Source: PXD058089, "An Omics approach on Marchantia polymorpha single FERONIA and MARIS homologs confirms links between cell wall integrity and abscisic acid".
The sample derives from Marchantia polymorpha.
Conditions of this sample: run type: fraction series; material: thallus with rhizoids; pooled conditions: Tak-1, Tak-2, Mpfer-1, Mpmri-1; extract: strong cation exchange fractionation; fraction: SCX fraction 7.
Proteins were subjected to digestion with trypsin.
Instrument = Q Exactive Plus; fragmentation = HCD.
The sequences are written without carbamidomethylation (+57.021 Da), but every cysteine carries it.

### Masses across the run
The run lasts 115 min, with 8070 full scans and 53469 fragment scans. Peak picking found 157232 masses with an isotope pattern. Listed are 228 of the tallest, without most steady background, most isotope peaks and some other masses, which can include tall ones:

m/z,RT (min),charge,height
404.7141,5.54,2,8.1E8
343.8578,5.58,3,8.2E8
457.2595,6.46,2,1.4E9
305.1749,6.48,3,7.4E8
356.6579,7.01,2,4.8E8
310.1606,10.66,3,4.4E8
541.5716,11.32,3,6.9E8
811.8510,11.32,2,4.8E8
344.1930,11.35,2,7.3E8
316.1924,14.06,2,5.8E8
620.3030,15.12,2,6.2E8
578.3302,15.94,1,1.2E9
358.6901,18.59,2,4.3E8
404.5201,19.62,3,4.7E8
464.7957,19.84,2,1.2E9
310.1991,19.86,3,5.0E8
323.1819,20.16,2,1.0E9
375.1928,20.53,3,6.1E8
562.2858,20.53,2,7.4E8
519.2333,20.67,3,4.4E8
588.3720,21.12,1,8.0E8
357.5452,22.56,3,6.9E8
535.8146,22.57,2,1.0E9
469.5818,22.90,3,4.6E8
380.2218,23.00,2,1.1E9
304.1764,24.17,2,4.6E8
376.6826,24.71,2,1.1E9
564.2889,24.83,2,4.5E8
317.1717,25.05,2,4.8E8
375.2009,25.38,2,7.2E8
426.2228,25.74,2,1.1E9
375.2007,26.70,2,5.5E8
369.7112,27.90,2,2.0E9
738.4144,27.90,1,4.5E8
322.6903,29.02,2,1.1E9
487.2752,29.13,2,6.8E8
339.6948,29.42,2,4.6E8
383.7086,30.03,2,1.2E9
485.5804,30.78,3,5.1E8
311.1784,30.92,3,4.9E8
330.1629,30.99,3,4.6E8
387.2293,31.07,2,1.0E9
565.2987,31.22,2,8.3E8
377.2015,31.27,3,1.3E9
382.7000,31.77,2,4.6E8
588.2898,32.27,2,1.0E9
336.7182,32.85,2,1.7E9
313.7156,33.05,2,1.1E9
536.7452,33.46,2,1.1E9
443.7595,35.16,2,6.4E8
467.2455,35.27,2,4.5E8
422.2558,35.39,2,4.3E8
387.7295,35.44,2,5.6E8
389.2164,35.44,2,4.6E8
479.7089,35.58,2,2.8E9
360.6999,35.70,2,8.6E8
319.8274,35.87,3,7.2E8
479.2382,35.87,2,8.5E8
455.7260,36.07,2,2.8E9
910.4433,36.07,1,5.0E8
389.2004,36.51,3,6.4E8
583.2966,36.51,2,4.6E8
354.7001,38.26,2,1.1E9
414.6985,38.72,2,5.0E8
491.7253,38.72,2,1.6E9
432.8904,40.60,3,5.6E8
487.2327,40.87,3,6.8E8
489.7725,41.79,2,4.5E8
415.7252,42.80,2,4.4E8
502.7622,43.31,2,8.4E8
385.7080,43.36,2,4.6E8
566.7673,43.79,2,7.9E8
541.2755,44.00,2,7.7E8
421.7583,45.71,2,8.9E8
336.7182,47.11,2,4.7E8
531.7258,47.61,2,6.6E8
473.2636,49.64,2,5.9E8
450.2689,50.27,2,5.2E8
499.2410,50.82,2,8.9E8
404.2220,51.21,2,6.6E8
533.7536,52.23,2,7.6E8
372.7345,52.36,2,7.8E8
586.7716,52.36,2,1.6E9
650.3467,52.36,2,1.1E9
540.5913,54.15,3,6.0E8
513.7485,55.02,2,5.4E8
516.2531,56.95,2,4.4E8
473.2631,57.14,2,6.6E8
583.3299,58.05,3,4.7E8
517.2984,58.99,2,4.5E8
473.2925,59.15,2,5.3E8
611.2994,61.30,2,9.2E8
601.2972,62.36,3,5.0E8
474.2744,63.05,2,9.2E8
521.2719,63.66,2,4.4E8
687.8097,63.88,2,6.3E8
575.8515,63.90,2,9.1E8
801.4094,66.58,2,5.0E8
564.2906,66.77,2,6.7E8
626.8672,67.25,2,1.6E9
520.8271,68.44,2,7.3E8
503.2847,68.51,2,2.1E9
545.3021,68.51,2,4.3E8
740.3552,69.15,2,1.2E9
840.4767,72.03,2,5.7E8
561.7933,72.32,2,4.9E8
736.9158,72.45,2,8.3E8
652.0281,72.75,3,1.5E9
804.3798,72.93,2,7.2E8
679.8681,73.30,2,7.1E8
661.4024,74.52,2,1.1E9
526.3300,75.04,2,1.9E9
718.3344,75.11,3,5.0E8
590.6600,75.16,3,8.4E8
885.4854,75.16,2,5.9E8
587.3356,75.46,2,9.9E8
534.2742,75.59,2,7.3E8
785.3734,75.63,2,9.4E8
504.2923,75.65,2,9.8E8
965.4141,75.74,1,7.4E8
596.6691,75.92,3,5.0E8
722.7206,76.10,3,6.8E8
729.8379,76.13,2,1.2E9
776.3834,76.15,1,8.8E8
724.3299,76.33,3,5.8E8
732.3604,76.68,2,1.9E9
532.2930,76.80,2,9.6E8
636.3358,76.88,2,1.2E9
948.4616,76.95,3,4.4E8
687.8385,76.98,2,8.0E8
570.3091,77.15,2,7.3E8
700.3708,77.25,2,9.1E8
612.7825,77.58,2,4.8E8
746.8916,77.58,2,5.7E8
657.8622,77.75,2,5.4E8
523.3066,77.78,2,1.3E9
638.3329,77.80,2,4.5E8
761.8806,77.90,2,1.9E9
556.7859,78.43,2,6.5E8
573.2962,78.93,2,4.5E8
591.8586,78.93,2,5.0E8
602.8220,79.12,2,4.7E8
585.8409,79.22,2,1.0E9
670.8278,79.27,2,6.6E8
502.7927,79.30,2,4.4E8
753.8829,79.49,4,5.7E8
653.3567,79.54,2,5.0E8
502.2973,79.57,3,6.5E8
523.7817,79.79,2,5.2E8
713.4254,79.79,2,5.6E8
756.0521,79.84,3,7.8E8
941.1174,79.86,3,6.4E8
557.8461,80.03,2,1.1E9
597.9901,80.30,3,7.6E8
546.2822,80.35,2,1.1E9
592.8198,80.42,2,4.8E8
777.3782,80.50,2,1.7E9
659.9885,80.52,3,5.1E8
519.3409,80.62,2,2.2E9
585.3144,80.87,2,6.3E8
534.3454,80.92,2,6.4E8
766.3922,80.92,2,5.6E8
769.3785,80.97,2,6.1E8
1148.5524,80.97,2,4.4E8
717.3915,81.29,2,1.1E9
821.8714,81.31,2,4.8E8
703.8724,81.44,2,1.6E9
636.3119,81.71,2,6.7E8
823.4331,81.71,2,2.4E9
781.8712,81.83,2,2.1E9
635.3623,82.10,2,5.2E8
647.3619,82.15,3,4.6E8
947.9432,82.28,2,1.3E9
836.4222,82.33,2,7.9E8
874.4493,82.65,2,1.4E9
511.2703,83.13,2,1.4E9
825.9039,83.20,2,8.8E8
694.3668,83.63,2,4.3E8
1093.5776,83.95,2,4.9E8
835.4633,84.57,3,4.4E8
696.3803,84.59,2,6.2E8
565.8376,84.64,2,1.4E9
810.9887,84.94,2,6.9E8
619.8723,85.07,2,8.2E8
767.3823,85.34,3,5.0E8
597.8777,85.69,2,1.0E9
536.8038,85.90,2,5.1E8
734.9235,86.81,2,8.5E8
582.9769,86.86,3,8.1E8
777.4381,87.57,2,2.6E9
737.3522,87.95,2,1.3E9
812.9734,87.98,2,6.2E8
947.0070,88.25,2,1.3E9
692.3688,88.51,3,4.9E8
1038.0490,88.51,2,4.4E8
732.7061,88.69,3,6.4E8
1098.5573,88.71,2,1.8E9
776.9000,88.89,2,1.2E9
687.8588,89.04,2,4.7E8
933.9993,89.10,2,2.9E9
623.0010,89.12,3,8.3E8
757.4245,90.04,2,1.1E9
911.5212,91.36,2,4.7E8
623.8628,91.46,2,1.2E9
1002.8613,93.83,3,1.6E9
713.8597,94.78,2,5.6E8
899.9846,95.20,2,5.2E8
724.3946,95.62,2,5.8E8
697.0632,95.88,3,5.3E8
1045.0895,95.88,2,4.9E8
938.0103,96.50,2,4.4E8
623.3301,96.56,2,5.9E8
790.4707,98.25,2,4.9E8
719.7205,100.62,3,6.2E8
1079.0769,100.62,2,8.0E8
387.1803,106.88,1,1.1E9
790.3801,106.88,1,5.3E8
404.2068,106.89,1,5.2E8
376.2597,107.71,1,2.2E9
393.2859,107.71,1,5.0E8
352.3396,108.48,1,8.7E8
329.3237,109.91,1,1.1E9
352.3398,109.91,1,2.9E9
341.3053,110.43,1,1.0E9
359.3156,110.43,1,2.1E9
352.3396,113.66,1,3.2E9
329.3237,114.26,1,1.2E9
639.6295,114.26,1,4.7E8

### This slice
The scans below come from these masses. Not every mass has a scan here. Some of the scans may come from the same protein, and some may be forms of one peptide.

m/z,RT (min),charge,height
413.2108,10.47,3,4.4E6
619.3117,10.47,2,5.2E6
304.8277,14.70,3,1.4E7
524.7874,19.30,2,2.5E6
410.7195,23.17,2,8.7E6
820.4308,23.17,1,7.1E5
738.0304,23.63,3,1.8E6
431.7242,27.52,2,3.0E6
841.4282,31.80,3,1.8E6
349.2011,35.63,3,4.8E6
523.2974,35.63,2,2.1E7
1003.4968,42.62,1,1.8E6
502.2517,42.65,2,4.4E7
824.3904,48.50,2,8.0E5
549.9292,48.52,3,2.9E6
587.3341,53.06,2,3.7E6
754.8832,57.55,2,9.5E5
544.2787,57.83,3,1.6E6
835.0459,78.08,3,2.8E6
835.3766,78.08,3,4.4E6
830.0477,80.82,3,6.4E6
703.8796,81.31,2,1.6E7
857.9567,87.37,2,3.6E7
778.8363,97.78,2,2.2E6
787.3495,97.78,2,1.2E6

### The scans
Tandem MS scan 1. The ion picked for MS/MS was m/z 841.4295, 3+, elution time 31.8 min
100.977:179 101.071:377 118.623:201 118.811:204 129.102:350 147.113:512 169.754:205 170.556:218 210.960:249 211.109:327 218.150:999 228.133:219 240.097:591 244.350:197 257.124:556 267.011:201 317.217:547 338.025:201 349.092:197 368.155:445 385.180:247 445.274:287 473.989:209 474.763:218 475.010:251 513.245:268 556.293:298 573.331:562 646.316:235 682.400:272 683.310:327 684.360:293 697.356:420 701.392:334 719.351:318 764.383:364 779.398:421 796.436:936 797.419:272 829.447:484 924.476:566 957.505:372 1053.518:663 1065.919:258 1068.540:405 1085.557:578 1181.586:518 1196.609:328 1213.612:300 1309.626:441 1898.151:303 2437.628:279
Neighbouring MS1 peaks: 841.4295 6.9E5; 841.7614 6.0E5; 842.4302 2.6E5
Identified fragments: a1+ 101.071, y1-H2O+ 129.102, y1+ 147.113, y2+ 218.150, VQ internal 228.133, b2-H2O+ 240.097, QQ internal 257.124, y3+ 317.217, QQQ internal 385.180, y4+ 445.274, y5+ 573.331, b11-H2O++ 646.316, y6-NH3+ 684.360, b6+ 697.356, y6+ 701.392, b12++ 719.351, b7-NH3+ 779.398, b7+ 796.436, y7+ 829.447, b8+ 924.476, y8+ 957.505, b9+ 1053.518, y9-NH3+ 1068.540, y9+ 1085.557, b10+ 1181.586, y10-NH3+ 1196.609, y10+ 1213.612, b11+ 1309.626
Interpretation: QERPSVVQEQQQQQQQQQVAK
Assignment confidence: secure
Runners-up: none found
From: Auxin-responsive protein (Mp_6g05000, A0AAF6BNN5)

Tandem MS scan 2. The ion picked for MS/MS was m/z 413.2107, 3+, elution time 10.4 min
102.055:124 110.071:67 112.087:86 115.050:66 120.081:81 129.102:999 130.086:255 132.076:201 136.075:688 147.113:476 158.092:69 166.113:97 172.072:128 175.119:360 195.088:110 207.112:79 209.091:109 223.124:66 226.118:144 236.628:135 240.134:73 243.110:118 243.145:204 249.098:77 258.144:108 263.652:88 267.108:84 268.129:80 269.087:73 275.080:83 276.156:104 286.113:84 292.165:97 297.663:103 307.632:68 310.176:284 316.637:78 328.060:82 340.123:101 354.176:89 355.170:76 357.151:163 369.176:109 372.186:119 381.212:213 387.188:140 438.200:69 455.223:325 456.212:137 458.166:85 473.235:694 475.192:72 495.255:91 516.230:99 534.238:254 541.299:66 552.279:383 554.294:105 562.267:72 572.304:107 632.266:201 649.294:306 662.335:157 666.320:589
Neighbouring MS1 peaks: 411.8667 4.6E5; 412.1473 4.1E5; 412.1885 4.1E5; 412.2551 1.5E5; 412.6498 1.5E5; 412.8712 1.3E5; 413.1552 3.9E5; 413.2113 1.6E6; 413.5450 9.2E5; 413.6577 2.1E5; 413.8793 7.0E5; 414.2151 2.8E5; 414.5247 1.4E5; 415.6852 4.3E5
Identified fragments: imm. E 102.055, y1-H2O+ 129.102, y1-NH3+ 130.086, imm. Y 136.075, y1+ 147.113, NG internal 172.072, b2-NH3+ 226.118, KE-H2O internal 240.134, GNA internal 243.110, b2+ 243.145, KE internal 258.144, y5-NH3++ 268.129, NGN internal 286.113, y2-H2O+ 292.165, y2+ 310.176, b3-H2O+ 354.176, NGNA internal 357.151, b3+ 372.186, y3+ 381.212, b4-H2O+ 455.223, b4-NH3+ 456.212, b4+ 473.235, y4+ 495.255, y5+ 552.279, b5-H2O+ 554.294, b5+ 572.304, y6-NH3+ 649.294, y6+ 666.320
Interpretation: NKETVNGNAYK
Assignment confidence: secure
Runners-up: none found
From: PPIase cyclophilin-type domain-containing protein (Mp_7g05330, A0AAF6BWD2)

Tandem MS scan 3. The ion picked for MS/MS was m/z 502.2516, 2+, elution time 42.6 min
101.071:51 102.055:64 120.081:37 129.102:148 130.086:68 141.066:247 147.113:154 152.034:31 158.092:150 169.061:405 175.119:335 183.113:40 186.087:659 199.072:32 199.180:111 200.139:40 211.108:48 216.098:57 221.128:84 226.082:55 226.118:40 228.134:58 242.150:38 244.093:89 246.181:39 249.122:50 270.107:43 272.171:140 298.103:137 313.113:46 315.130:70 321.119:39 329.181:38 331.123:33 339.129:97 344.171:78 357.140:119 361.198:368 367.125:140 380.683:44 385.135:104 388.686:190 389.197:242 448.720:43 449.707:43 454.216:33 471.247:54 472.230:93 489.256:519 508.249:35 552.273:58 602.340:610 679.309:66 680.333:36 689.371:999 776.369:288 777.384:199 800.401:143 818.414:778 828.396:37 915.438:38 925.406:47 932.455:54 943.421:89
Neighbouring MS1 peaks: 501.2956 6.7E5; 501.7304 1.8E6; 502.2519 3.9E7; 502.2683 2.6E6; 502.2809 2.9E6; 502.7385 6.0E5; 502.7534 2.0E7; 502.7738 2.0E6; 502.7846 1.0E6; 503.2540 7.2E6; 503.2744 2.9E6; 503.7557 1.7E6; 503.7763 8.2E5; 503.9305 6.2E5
Identified fragments: imm. Q 101.071, imm. E 102.055, a2+ 158.092, b2-NH3+ 169.061, y1+ 175.119, b2+ 186.087, NE-CO internal 216.098, NE-H2O internal 226.082, LQ internal 242.150, NE internal 244.093, b3-NH3+ 298.103, NES-H2O internal 313.113, b3+ 315.130, SLQ internal 329.181, NES internal 331.123, y2-NH3+ 344.171, y2+ 361.198, b4-NH3+ 385.135, y3-H2O+ 471.247, y3-NH3+ 472.230, y3+ 489.256, y4+ 602.340, y5+ 689.371, y6-H2O+ 800.401, y6+ 818.414, y7-NH3+ 915.438, y7+ 932.455
Interpretation: ANESLQWR
Assignment confidence: secure
Runners-up: none found
From: Barwin domain-containing protein (AXG93_673s1200, A0A176WJW5)

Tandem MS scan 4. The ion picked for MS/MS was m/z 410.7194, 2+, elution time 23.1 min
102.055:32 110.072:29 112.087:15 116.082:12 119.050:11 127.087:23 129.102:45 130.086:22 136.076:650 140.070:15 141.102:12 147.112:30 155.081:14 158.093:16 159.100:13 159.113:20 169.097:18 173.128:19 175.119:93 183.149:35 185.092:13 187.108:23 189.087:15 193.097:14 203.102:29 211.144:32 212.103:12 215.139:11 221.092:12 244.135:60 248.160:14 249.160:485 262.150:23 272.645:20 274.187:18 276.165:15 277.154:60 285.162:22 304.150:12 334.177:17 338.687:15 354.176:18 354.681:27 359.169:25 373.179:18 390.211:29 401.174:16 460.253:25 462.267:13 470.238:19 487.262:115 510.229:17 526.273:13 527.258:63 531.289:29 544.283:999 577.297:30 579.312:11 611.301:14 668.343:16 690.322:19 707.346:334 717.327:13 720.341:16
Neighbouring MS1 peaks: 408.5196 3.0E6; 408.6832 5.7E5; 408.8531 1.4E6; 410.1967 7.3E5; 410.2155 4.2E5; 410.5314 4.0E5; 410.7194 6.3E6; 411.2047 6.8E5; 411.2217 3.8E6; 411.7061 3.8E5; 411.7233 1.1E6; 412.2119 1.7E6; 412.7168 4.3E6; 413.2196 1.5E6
Identified fragments: imm. R-NH3 112.087, GP-CO internal 127.087, imm. Y 136.076, GP internal 155.081, y1-NH3+ 158.093, y1+ 175.119, YG-CO internal 193.097, PN internal 212.103, YG internal 221.092, y4++ 244.135, a2+ 249.160, y5++ 272.645, y2+ 276.165, b2+ 277.154, b3+ 334.177, y6++ 354.176, y3-NH3+ 373.179, y3+ 390.211, y4-NH3+ 470.238, y4+ 487.262, y5-H2O+ 526.273, b5-H2O+ 527.258, y5+ 544.283, y6-NH3+ 690.322, y6+ 707.346
Interpretation: LYGPNTR
Assignment confidence: secure
Runners-up: none found
From: dihydropyrimidine dehydrogenase (NADP(+)) (Mp_1g16420, A0AAF6AQT6)

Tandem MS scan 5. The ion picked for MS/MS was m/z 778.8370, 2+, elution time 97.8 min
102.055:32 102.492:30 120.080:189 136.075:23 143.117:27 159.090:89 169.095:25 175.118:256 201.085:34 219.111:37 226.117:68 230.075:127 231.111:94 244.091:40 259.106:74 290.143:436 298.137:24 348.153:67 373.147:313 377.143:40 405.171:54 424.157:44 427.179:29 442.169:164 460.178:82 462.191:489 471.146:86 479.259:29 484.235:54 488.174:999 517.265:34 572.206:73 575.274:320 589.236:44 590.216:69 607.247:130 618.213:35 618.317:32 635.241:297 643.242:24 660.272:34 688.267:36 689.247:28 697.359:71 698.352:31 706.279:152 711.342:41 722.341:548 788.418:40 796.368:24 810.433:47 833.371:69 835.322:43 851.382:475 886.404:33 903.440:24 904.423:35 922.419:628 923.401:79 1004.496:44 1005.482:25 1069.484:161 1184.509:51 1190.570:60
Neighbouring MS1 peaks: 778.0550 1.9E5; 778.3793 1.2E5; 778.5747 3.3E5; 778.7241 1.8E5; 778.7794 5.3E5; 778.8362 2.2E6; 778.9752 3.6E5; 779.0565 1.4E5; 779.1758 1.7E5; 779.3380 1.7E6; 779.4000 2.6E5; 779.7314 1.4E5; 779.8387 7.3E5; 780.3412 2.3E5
Identified fragments: imm. E 102.055, imm. F 120.080, y1+ 175.118, AE internal 201.085, FA internal 219.111, ND internal 230.075, a2+ 231.111, b2+ 259.106, y2+ 290.143, FAE internal 348.153, b3+ 373.147, FND internal 377.143, y3+ 405.171, a4+ 460.178, y4+ 462.191, b4-NH3+ 471.146, b4+ 488.174, y5+ 575.274, a5+ 607.247, b5-NH3+ 618.213, b5+ 635.241, b6-H2O+ 688.267, b6-NH3+ 689.247, b6+ 706.279, y6+ 722.341, y7-H2O+ 833.371, b7+ 835.322, y7+ 851.382, y8+ 922.419, y9+ 1069.484, y10+ 1184.509
Interpretation: [-17.0265]-QFNDFAEFLGDDR
Assignment confidence: secure
Runners-up: none found
From: PPIase cyclophilin-type domain-containing protein (Mp_7g05330, A0AAF6BWD2)

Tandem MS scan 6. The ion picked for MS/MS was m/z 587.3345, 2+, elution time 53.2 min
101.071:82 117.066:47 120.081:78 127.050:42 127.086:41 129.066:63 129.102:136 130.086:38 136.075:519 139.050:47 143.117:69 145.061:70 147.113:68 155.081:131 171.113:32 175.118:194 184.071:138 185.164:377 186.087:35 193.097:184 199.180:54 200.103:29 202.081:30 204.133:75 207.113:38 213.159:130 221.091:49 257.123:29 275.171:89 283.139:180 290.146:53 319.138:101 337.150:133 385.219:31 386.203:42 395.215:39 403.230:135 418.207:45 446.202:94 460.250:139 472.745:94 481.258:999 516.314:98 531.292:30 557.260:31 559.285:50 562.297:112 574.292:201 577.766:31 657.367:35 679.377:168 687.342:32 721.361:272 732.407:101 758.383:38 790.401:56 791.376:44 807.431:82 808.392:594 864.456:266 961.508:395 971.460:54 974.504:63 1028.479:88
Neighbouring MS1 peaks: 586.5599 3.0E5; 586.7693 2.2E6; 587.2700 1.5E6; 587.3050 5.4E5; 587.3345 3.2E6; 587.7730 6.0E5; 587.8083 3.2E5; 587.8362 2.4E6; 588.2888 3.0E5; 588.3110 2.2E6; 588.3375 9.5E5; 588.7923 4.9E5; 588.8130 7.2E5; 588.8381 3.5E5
Identified fragments: imm. Q 101.071, PG-CO internal 127.086, AG internal 129.066, y1-H2O+ 129.102, y1-NH3+ 130.086, imm. Y 136.075, y1+ 147.113, PG internal 155.081, a2+ 185.164, GQ internal 186.087, QA internal 200.103, y2+ 204.133, b2+ 213.159, QAG internal 257.123, y3+ 275.171, PGQ internal 283.139, y4-H2O+ 385.219, y4-NH3+ 386.203, y4+ 403.230, PGQY internal 446.202, y9-NH3++ 472.745, y9++ 481.258, y5+ 516.314, PGQYI internal 559.285, y6+ 679.377, PGQYIQ internal 687.342, y7-NH3+ 790.401, y7+ 807.431, y8+ 864.456, y9+ 961.508
Interpretation: VLPGQYIQAGK
Assignment confidence: secure
Runners-up: none found
From: PPIase cyclophilin-type domain-containing protein (Mp_7g05330, A0AAF6BWD2)

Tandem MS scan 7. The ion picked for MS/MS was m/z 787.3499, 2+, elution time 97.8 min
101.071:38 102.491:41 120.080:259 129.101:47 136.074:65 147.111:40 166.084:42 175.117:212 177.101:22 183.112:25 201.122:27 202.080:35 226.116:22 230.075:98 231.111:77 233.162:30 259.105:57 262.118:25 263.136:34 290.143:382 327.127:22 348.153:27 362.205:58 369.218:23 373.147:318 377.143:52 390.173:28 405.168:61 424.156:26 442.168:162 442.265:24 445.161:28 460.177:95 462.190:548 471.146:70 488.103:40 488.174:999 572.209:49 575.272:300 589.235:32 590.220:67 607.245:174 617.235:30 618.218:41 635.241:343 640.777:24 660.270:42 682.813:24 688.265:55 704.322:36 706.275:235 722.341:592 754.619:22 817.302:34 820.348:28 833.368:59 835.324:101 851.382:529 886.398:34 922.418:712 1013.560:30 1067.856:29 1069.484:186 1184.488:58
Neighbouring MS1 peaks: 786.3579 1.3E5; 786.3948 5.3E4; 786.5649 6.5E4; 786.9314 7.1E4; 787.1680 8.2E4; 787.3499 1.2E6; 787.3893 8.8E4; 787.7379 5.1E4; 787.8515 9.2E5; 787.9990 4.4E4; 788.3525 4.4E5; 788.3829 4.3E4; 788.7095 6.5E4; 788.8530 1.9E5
Against scan 5, the neutral mass is about 17.03 Da heavier. The peaks in common include that scan's y2+, y3+, y4+, y5+, y6+, y7+, y8+ and y9+. Moved by the same mass: that scan's b3+ to 390.173.
Identified fragments: a1+ 101.071, imm. F 120.080, y1+ 175.117, ND-CO internal 202.080, ND internal 230.075, b2-NH3+ 259.105, FN internal 262.118, y2+ 290.143, FAE internal 348.153, b3-NH3+ 373.147, FND internal 377.143, b3+ 390.173, y3+ 405.168, y4-NH3+ 445.161, y4+ 462.190, b4-NH3+ 488.174, y5+ 575.272, b5-NH3+ 635.241, y11-H2O++ 640.777, b6-NH3+ 706.275, y6+ 722.341, y7-H2O+ 833.368, b7-NH3+ 835.324, y7+ 851.382, y8+ 922.418, y9+ 1069.484
Interpretation: QFNDFAEFLGDDR
Assignment confidence: secure
Runners-up: none found
From: PPIase cyclophilin-type domain-containing protein (Mp_7g05330, A0AAF6BWD2)

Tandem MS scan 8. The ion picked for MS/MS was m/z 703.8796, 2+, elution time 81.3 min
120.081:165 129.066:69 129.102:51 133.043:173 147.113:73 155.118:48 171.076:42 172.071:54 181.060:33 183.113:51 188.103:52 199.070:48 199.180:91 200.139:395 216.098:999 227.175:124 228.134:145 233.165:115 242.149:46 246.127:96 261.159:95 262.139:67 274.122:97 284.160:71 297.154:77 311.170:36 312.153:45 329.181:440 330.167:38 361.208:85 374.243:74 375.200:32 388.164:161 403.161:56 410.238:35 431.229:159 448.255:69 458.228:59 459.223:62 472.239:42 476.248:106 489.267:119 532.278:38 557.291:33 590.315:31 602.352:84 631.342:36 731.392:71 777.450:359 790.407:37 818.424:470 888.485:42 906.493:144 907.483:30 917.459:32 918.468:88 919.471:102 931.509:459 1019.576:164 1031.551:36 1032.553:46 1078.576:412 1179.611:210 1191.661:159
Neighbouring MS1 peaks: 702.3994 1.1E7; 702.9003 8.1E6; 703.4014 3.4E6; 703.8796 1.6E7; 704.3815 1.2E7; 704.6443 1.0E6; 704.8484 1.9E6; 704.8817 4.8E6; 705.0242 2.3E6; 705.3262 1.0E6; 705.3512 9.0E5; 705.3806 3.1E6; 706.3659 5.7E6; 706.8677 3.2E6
Identified fragments: imm. F 120.081, y1-H2O+ 129.102, y1+ 147.113, a2+ 188.103, b2-NH3+ 199.070, NL-CO internal 200.139, b2+ 216.098, NL internal 228.134, LF-CO internal 233.165, IQ internal 242.149, LF internal 261.159, y2+ 262.139, b3-H2O+ 311.170, b3-NH3+ 312.153, b3+ 329.181, ISE internal 330.167, y3+ 361.208, LFI internal 374.243, NLF internal 375.200, a4+ 448.255, b4-NH3+ 459.223, y4-NH3+ 472.239, b4+ 476.248, y4+ 489.267, y5+ 602.352, y6+ 731.392, y7+ 818.424, y8+ 931.509, y9+ 1078.576, y10+ 1191.661
Interpretation: TNLFISEIQVDK
Assignment confidence: secure
Runners-up: none found
From: Large ribosomal subunit protein uL22c (rpl22, A0A2Z6DT80)

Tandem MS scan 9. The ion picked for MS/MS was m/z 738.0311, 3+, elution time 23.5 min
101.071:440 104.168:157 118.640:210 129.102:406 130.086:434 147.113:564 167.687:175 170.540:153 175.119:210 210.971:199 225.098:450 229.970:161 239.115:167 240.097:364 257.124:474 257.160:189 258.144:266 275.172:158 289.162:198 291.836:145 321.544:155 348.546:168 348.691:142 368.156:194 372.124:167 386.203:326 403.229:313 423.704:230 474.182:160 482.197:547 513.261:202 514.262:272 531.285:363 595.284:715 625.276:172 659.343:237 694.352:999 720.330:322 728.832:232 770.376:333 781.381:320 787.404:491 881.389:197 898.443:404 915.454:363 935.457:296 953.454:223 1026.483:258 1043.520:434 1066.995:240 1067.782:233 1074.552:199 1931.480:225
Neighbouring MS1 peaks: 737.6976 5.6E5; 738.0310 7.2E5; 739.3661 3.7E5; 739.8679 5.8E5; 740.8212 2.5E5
Identified fragments: imm. Q 101.071, y1-H2O+ 129.102, y1-NH3+ 130.086, y1+ 147.113, b2+ 225.098, QQ internal 257.124, y2-H2O+ 257.160, y2-NH3+ 258.144, y2+ 275.172, y3-NH3+ 386.203, y3+ 403.229, b4+ 482.197, y4-NH3+ 514.262, y4+ 531.285, b5+ 595.284, y5+ 659.343, b6+ 694.352, y6-NH3+ 770.376, b7+ 781.381, y6+ 787.404, y7-NH3+ 898.443, y7+ 915.454, b9-H2O+ 935.457, b9+ 953.454, y8-NH3+ 1026.483, y8+ 1043.520
Interpretation: SHQEIVSTASQQQQQQQQK picked at isotope +1
Assignment confidence: secure
Runners-up: none found
From: Auxin-responsive protein (Mp_6g05000, A0AAF6BNN5)

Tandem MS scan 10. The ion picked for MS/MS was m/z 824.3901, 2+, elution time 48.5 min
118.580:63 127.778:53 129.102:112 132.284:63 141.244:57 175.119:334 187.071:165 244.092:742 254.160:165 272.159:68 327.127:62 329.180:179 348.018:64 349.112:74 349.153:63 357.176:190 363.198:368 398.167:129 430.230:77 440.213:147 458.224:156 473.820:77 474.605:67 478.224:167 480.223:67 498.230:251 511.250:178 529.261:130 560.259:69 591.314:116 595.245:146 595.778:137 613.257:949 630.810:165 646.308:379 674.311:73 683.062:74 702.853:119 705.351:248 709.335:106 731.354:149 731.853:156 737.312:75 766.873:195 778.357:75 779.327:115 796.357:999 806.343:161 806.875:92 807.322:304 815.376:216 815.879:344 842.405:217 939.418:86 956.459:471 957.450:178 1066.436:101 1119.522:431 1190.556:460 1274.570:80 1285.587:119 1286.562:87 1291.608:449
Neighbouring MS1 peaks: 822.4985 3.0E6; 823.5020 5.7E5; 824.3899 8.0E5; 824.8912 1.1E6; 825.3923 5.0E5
Identified fragments: y1+ 175.119, b2+ 187.071, b3+ 244.092, GLT internal 272.159, a4+ 329.180, AYN internal 349.153, b4+ 357.176, y3+ 363.198, a5+ 430.230, b5-H2O+ 440.213, b5+ 458.224, y4+ 478.224, HNLD internal 480.223, b6-H2O+ 511.250, b6+ 529.261, y9++ 560.259, y5+ 591.314, y10++ 595.778, y11++ 646.308, b7-H2O+ 674.311, y12++ 702.853, y6+ 705.351, y13++ 731.354, y13++ M+1 731.853, y14++ 766.873, precursor-H2O++ 815.376, precursor-NH3++ 815.879, y7+ 842.405, y8-NH3+ 939.418, y8+ 956.459, y9+ 1119.522, y10+ 1190.556, y11-NH3+ 1274.570, b12+ 1285.587, y11+ 1291.608
Interpretation: DAGLTAYNHNLDTSR
Assignment confidence: secure
Runners-up: none found
From: biotin synthase (AXG93_4689s1580, A0A176WM00)

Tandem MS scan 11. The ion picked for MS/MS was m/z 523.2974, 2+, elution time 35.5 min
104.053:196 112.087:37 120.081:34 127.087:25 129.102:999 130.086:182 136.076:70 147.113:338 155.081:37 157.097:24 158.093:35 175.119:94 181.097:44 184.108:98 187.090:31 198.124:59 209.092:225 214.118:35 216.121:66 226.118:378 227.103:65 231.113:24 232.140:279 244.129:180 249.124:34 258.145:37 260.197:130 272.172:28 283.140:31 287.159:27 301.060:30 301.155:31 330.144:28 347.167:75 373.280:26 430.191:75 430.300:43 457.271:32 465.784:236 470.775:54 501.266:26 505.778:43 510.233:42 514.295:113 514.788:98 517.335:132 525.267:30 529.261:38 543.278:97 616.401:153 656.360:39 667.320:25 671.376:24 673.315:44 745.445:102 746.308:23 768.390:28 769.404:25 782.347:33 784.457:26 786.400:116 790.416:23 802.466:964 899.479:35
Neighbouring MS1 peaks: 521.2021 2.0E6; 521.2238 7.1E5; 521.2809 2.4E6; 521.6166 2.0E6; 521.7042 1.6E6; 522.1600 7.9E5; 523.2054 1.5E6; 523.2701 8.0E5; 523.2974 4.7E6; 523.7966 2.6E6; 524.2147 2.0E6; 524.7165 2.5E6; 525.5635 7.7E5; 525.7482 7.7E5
Identified fragments: y1-H2O+ 129.102, y1-NH3+ 130.086, y1+ 147.113, b2-H2O+ 226.118, b2-NH3+ 227.103, b2+ 244.129, SGL internal 258.145, y2+ 260.197, b3-H2O+ 283.140, y3+ 373.280, b4+ 430.191, y4+ 430.300, y9-NH3++ 457.271, y9++ 465.784, a5+ 501.266, precursor-H2O++ 514.295, precursor-NH3++ 514.788, y5+ 517.335, b5+ 529.261, y6+ 616.401, b7+ 673.315, y7+ 745.445, b8-H2O+ 768.390, y8-H2O+ 784.457, b8+ 786.400, y8+ 802.466, b9+ 899.479
Interpretation: DKGEVSGLIK
Assignment confidence: secure
Runners-up: none found
From: PPIase cyclophilin-type domain-containing protein (Mp_7g05330, A0AAF6BWD2)

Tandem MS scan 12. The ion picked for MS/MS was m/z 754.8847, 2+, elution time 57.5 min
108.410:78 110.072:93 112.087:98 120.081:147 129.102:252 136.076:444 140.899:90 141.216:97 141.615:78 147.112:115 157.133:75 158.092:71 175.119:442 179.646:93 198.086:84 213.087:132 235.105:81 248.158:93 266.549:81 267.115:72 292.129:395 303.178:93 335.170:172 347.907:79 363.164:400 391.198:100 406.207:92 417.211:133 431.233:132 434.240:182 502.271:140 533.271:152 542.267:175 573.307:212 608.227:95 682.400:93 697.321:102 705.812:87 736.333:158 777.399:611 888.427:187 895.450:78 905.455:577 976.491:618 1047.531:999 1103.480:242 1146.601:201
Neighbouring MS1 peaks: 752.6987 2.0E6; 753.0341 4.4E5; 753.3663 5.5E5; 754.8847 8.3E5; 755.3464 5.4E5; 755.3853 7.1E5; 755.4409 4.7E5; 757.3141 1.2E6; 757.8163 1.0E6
Identified fragments: imm. R-NH3 112.087, imm. F 120.081, imm. Y 136.076, y1-NH3+ 158.092, y1+ 175.119, YA internal 235.105, b3+ 292.129, y2+ 303.178, a4+ 335.170, b4+ 363.164, GYAV internal 391.198, y3+ 431.233, y4+ 502.271, b6+ 533.271, y5+ 573.307, y7+ 777.399, y8-NH3+ 888.427, y8+ 905.455, y9+ 976.491, y10+ 1047.531, y11+ 1146.601
Interpretation: AGYAVAAQGFAAQQR
Assignment confidence: secure
Runners-up: none found
From: Auxin-responsive protein (Mp_6g05000, A0AAF6BNN5)

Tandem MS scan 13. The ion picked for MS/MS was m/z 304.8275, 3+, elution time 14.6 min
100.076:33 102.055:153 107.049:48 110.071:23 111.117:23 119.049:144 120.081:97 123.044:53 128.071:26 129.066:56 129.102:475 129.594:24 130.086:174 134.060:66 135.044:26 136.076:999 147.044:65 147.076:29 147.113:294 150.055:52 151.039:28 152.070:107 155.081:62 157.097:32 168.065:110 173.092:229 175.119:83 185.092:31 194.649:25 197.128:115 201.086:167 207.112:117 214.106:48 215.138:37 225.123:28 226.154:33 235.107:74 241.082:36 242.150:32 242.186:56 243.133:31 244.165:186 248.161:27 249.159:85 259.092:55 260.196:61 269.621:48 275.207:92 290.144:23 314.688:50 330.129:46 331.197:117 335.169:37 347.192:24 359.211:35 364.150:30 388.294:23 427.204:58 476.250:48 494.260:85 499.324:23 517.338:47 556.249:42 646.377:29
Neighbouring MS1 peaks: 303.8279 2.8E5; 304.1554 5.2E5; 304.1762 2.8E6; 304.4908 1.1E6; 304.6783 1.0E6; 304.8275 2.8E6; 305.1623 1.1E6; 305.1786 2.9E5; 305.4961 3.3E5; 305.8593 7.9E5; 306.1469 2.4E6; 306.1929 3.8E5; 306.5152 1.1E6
Identified fragments: a1+ 102.055, imm. H 110.071, y1+ 175.119, y3++ 214.106, a2+ 215.138, b2-H2O+ 225.123, b2+ 243.133, y4-H2O++ 269.621, y2+ 290.144, y5++ 335.169, y3+ 427.204, y4+ 556.249
Interpretation: EILEHDR picked at isotope +1
Assignment confidence: uncertain
Runners-up: LSREHDR (outside chance)
From: CWF21 domain-containing protein (AXG93_517s1310, A0A176VLH2), if the peptide is right

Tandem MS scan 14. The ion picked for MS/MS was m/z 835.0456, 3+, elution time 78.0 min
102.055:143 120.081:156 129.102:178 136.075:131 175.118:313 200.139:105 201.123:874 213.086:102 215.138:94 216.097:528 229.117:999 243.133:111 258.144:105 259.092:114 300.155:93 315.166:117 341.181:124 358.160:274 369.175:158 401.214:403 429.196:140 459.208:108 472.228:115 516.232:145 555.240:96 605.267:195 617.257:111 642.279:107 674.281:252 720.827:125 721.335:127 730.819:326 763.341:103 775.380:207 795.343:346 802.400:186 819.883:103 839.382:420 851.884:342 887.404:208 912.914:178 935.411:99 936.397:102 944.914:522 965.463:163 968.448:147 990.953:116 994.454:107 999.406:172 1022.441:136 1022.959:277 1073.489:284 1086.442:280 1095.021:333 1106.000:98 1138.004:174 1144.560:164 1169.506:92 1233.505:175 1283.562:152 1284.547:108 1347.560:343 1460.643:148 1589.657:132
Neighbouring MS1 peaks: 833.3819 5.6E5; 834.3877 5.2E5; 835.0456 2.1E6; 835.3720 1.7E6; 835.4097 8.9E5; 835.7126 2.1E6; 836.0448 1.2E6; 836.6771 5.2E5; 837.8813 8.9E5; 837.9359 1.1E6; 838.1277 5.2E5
Identified fragments: imm. E 102.055, imm. F 120.081, y1+ 175.118, a2+ 201.123, LE-CO internal 215.138, b2+ 229.117, LE internal 243.133, TGV internal 258.144, EE internal 259.092, DAL internal 300.155, b3+ 358.160, y3+ 401.214, DALE internal 429.196, b4+ 459.208, b5+ 516.232, y5+ 605.267, y10++ 617.257, y11-CH4SO++ 642.279, y11++ 674.281, y12++ 730.819, y13-CH4SO++ 763.341, y7-CH4SO+ 775.380, y13++ 795.343, y14-CH4SO++ 819.883, y7+ 839.382, y14++ 851.884, y15++ 887.404, y16-CH4SO++ 912.914, y8-CH4SO+ 935.411, y16-NH3++ 936.397, y16++ 944.914, y17++ 994.454, y8+ 999.406, y9-CH4SO+ 1022.441, y18++ 1022.959, y19++ 1073.489, y9+ 1086.442, y20-CH4SO++ 1106.000, y20++ 1138.004, y10-CH4SO+ 1169.506, y10+ 1233.505, y11-CH4SO+ 1283.562, y11+ 1347.560, y12+ 1460.643, y13+ 1589.657
Interpretation: VEETGVDALEINFSCPHGM[+15.9949]PER
Assignment confidence: secure
Runners-up: none found
From: dihydropyrimidine dehydrogenase (NADP(+)) (Mp_1g16420, A0AAF6AQT6)

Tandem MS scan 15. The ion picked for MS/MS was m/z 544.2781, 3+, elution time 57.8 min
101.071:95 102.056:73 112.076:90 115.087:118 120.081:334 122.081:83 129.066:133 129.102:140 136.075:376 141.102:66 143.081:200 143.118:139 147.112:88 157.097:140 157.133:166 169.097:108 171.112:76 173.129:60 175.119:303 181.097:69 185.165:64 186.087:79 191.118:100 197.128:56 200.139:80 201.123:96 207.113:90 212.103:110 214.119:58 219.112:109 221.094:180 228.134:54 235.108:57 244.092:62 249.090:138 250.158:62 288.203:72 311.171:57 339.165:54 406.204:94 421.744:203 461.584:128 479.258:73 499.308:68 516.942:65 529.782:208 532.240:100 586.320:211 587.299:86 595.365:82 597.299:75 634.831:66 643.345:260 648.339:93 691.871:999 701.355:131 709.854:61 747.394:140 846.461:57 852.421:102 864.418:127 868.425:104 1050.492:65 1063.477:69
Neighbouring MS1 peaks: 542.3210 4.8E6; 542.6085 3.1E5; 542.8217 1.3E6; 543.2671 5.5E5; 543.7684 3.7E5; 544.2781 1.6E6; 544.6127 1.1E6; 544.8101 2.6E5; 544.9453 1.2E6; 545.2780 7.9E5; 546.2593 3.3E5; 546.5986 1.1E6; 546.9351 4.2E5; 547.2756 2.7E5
Identified fragments: imm. E 102.056, y1+ 175.119, a2+ 221.094, b2+ 249.090, y4++ 250.158, y7++ 421.744, y12+++ 461.584, y8++ 479.258, y4+ 499.308, y9++ 529.782, y10++ 586.320, y11-NH3++ 634.831, y11++ 643.345, y12++ 691.871
Interpretation: M[+15.9949]TPNITDITEPARR
Assignment confidence: secure
Runners-up: none found
From: dihydropyrimidine dehydrogenase (NADP(+)) (Mp_1g16420, A0AAF6AQT6)
Another precursor seems to contribute: AAAPASIWYGEDRPK, charge 3, m/z 544.61; its peaks: b2+ 143.081, y1+ 147.112, b3+ 214.119, b4+ 311.171, y6+ 701.355, y7+ 864.418, y8+ 1050.492

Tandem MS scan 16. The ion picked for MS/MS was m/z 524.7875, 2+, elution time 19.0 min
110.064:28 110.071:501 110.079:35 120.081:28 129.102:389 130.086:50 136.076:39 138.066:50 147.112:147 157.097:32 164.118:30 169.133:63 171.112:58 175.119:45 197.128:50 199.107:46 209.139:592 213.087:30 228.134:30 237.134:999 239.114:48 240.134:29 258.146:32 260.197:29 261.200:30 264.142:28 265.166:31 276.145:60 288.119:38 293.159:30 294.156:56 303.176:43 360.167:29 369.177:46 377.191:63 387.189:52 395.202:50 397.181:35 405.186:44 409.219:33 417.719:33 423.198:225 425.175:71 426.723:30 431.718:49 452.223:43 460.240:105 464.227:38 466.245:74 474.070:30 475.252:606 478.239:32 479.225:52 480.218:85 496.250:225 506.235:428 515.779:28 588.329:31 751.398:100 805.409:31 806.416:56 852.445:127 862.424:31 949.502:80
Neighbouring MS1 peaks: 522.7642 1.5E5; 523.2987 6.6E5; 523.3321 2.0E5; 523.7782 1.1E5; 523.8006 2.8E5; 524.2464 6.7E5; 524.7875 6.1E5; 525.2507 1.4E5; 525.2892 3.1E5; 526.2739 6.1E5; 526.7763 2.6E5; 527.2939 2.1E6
Identified fragments: y1-H2O+ 129.102, y1-NH3+ 130.086, imm. Y 136.076, y1+ 147.112, a2+ 169.133, b2+ 197.128, y2-H2O+ 258.146, y7-H2O++ 417.719, y7++ 426.723, y4+ 460.240, y8-H2O++ 466.245, y8++ 475.252, precursor-H2O++ 515.779, y5+ 588.329, y6+ 751.398, y7+ 852.445, y8+ 949.502
Interpretation: VPTYKPSEK
Assignment confidence: secure
Runners-up: none found
From: PPIase cyclophilin-type domain-containing protein (Mp_7g05330, A0AAF6BWD2)

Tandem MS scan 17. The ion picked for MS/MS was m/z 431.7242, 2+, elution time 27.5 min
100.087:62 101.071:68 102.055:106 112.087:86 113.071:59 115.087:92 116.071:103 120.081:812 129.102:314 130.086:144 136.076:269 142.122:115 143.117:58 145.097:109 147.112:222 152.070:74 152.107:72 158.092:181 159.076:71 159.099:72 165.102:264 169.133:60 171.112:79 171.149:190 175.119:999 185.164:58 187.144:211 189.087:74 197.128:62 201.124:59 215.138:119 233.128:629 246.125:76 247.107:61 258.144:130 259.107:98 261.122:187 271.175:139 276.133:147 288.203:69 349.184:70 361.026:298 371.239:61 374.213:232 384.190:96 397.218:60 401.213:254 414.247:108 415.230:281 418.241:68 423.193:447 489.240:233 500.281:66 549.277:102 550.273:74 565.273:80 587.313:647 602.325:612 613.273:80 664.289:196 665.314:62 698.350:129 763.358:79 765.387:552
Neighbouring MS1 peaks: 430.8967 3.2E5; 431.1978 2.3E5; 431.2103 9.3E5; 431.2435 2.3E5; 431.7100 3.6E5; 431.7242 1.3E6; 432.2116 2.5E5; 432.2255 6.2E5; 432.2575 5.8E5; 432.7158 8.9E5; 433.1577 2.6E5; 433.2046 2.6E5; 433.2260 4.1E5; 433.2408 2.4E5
Identified fragments: imm. Q 101.071, imm. E 102.055, imm. R-NH3 112.087, imm. F 120.081, y1-NH3+ 158.092, y1+ 175.119, b2-NH3+ 259.107, b2+ 276.133, y6-H2O++ 349.184, y3-NH3+ 384.190, y3+ 401.213, y4+ 500.281, y5+ 587.313, y6-NH3+ 698.350
Interpretation: FQSVPER
Assignment confidence: favoured
Runners-up: PYLDQAR (outside chance)
From: Auxin-responsive protein (Mp_6g05000, A0AAF6BNN5), if the peptide is right

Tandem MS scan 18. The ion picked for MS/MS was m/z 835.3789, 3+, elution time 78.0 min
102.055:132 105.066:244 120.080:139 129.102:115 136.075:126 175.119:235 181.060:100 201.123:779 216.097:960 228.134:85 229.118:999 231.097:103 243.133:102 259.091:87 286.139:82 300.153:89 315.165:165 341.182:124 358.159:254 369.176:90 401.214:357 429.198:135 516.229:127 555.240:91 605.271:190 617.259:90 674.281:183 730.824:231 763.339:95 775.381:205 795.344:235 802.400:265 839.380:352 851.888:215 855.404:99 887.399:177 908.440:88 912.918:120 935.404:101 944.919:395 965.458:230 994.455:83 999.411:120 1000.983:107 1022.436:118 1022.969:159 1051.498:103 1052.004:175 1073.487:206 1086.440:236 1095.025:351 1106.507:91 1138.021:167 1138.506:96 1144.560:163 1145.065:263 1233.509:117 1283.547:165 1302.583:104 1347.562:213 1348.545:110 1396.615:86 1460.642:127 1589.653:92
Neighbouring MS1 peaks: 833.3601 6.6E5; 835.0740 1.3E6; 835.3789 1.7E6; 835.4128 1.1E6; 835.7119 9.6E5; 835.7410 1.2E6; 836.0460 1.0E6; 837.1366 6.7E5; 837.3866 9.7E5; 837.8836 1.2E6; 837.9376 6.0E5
Identified fragments: imm. E 102.055, imm. F 120.080, y1+ 175.119, a2+ 201.123, IN internal 228.134, b2+ 229.118, ET internal 231.097, LE internal 243.133, EE internal 259.091, VDA internal 286.139, DAL internal 300.153, b3+ 358.159, y3+ 401.214, DALE internal 429.198, b5+ 516.229, y5+ 605.271, y10++ 617.259, y11++ 674.281, y12++ 730.824, y7-CH4SO+ 775.381, y13++ 795.344, y7+ 839.380, y14++ 851.888, y15-CH4SO++ 855.404, y15++ 887.399, y16-CH4SO++ 912.918, y16++ 944.919, y17++ 994.455, y8+ 999.411, y18++ 1022.969, y19++ 1073.487, y9+ 1086.440, y20++ 1138.021, y10+ 1233.509, y11+ 1347.562, y12+ 1460.642
Interpretation: VEETGVDALEINFSCPHGM[+15.9949]PER picked at isotope +1
Assignment confidence: secure
Runners-up: none found
From: dihydropyrimidine dehydrogenase (NADP(+)) (Mp_1g16420, A0AAF6AQT6)

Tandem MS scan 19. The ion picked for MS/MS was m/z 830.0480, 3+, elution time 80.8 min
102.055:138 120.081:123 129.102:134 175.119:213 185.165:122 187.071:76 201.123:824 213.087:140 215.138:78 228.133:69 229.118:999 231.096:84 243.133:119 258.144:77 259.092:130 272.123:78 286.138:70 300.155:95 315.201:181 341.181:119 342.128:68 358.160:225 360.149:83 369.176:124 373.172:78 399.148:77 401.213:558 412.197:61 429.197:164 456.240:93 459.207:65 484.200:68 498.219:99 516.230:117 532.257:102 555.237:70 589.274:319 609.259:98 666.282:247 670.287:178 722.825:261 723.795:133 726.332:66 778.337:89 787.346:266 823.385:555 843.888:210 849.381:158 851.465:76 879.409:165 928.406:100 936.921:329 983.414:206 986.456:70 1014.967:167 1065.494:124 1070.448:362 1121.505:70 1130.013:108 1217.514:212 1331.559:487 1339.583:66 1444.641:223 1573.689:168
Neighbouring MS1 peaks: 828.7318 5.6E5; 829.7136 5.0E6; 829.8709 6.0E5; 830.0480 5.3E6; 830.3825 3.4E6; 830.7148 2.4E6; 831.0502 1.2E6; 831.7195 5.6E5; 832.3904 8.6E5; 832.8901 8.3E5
Identified fragments: imm. E 102.055, imm. F 120.081, y1+ 175.119, DA internal 187.071, a2+ 201.123, ET-H2O internal 213.087, LE-CO internal 215.138, IN internal 228.133, b2+ 229.118, ET internal 231.096, LE internal 243.133, TGV internal 258.144, EE internal 259.092, GVD internal 272.123, y5-H2O++ 286.138, DAL internal 300.155, b3+ 358.160, TGVD internal 373.172, y3+ 401.213, y7++ 412.197, DALE internal 429.197, b4+ 459.207, b5-H2O+ 498.219, b5+ 516.230, y4+ 532.257, y5+ 589.274, y10++ 609.259, y11++ 666.282, y12++ 722.825, y6+ 726.332, y13-H2O++ 778.337, y13++ 787.346, y7+ 823.385, y14++ 843.888, y15++ 879.409, y16-NH3++ 928.406, y16++ 936.921, y8+ 983.414, y17++ 986.456, y18++ 1014.967, y19++ 1065.494, y9+ 1070.448, y20-NH3++ 1121.505, y20++ 1130.013, y10+ 1217.514, y11+ 1331.559, y12+ 1444.641, y13+ 1573.689
Interpretation: VEETGVDALEINFSCPHGMPER picked at isotope +1
Assignment confidence: secure
Runners-up: none found
From: dihydropyrimidine dehydrogenase (NADP(+)) (Mp_1g16420, A0AAF6AQT6)

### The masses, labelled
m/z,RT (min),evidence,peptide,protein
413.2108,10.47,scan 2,NKETVNGNAYK,PPIase cyclophilin-type domain-containing protein (A0AAF6BWD2)
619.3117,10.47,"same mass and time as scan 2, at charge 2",NKETVNGNAYK,PPIase cyclophilin-type domain-containing protein (A0AAF6BWD2)
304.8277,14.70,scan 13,EILEHDR picked at isotope +1 (only a guess),"CWF21 domain-containing protein (A0A176VLH2), if the peptide is right"
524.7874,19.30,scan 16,VPTYKPSEK,PPIase cyclophilin-type domain-containing protein (A0AAF6BWD2)
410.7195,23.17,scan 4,LYGPNTR,dihydropyrimidine dehydrogenase (NADP(+)) (A0AAF6AQT6)
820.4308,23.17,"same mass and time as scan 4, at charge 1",LYGPNTR,dihydropyrimidine dehydrogenase (NADP(+)) (A0AAF6AQT6)
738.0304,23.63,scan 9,SHQEIVSTASQQQQQQQQK picked at isotope +1,Auxin-responsive protein (A0AAF6BNN5)
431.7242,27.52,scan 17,FQSVPER (uncertain),"Auxin-responsive protein (A0AAF6BNN5), if the peptide is right"
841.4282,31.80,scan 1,QERPSVVQEQQQQQQQQQVAK,Auxin-responsive protein (A0AAF6BNN5)
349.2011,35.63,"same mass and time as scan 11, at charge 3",DKGEVSGLIK,PPIase cyclophilin-type domain-containing protein (A0AAF6BWD2)
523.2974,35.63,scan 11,DKGEVSGLIK,PPIase cyclophilin-type domain-containing protein (A0AAF6BWD2)
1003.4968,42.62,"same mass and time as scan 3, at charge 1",ANESLQWR,Barwin domain-containing protein (A0A176WJW5)
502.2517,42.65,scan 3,ANESLQWR,Barwin domain-containing protein (A0A176WJW5)
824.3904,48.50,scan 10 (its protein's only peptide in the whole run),DAGLTAYNHNLDTSR,biotin synthase (A0A176WM00) (rests on one peptide)
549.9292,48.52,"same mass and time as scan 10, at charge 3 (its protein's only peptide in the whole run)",DAGLTAYNHNLDTSR,biotin synthase (A0A176WM00) (rests on one peptide)
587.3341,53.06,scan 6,VLPGQYIQAGK,PPIase cyclophilin-type domain-containing protein (A0AAF6BWD2)
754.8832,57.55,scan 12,AGYAVAAQGFAAQQR,Auxin-responsive protein (A0AAF6BNN5)
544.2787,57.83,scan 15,M[+15.9949]TPNITDITEPARR,dihydropyrimidine dehydrogenase (NADP(+)) (A0AAF6AQT6)
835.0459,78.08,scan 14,VEETGVDALEINFSCPHGM[+15.9949]PER,dihydropyrimidine dehydrogenase (NADP(+)) (A0AAF6AQT6)
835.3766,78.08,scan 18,VEETGVDALEINFSCPHGM[+15.9949]PER picked at isotope +1,dihydropyrimidine dehydrogenase (NADP(+)) (A0AAF6AQT6)
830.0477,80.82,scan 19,VEETGVDALEINFSCPHGMPER picked at isotope +1,dihydropyrimidine dehydrogenase (NADP(+)) (A0AAF6AQT6)
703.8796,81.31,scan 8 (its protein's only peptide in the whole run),TNLFISEIQVDK,rpl22 (rests on one peptide)
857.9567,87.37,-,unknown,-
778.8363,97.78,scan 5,[-17.0265]-QFNDFAEFLGDDR,PPIase cyclophilin-type domain-containing protein (A0AAF6BWD2)
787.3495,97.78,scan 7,QFNDFAEFLGDDR,PPIase cyclophilin-type domain-containing protein (A0AAF6BWD2)

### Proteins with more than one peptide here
- Scans 1, 9 and 12: 3 peptides of Auxin-responsive protein (Mp_6g05000, A0AAF6BNN5). These scans cover residues 330-350, 452-466 and 603-621 of its 825 residues. Scan 17 may belong here too.
- Scans 2, 5, 6, 7, 11 and 16: 5 peptides of PPIase cyclophilin-type domain-containing protein (Mp_7g05330, A0AAF6BWD2). These scans cover residues 194-204, 209-218, 222-232, 300-308 and 311-323 of its 358 residues.
- Scans 4, 14, 15, 18 and 19: 3 peptides of dihydropyrimidine dehydrogenase (NADP(+)) (Mp_1g16420, A0AAF6AQT6). These scans cover residues 121-127, 182-203 and 235-248 of its 433 residues.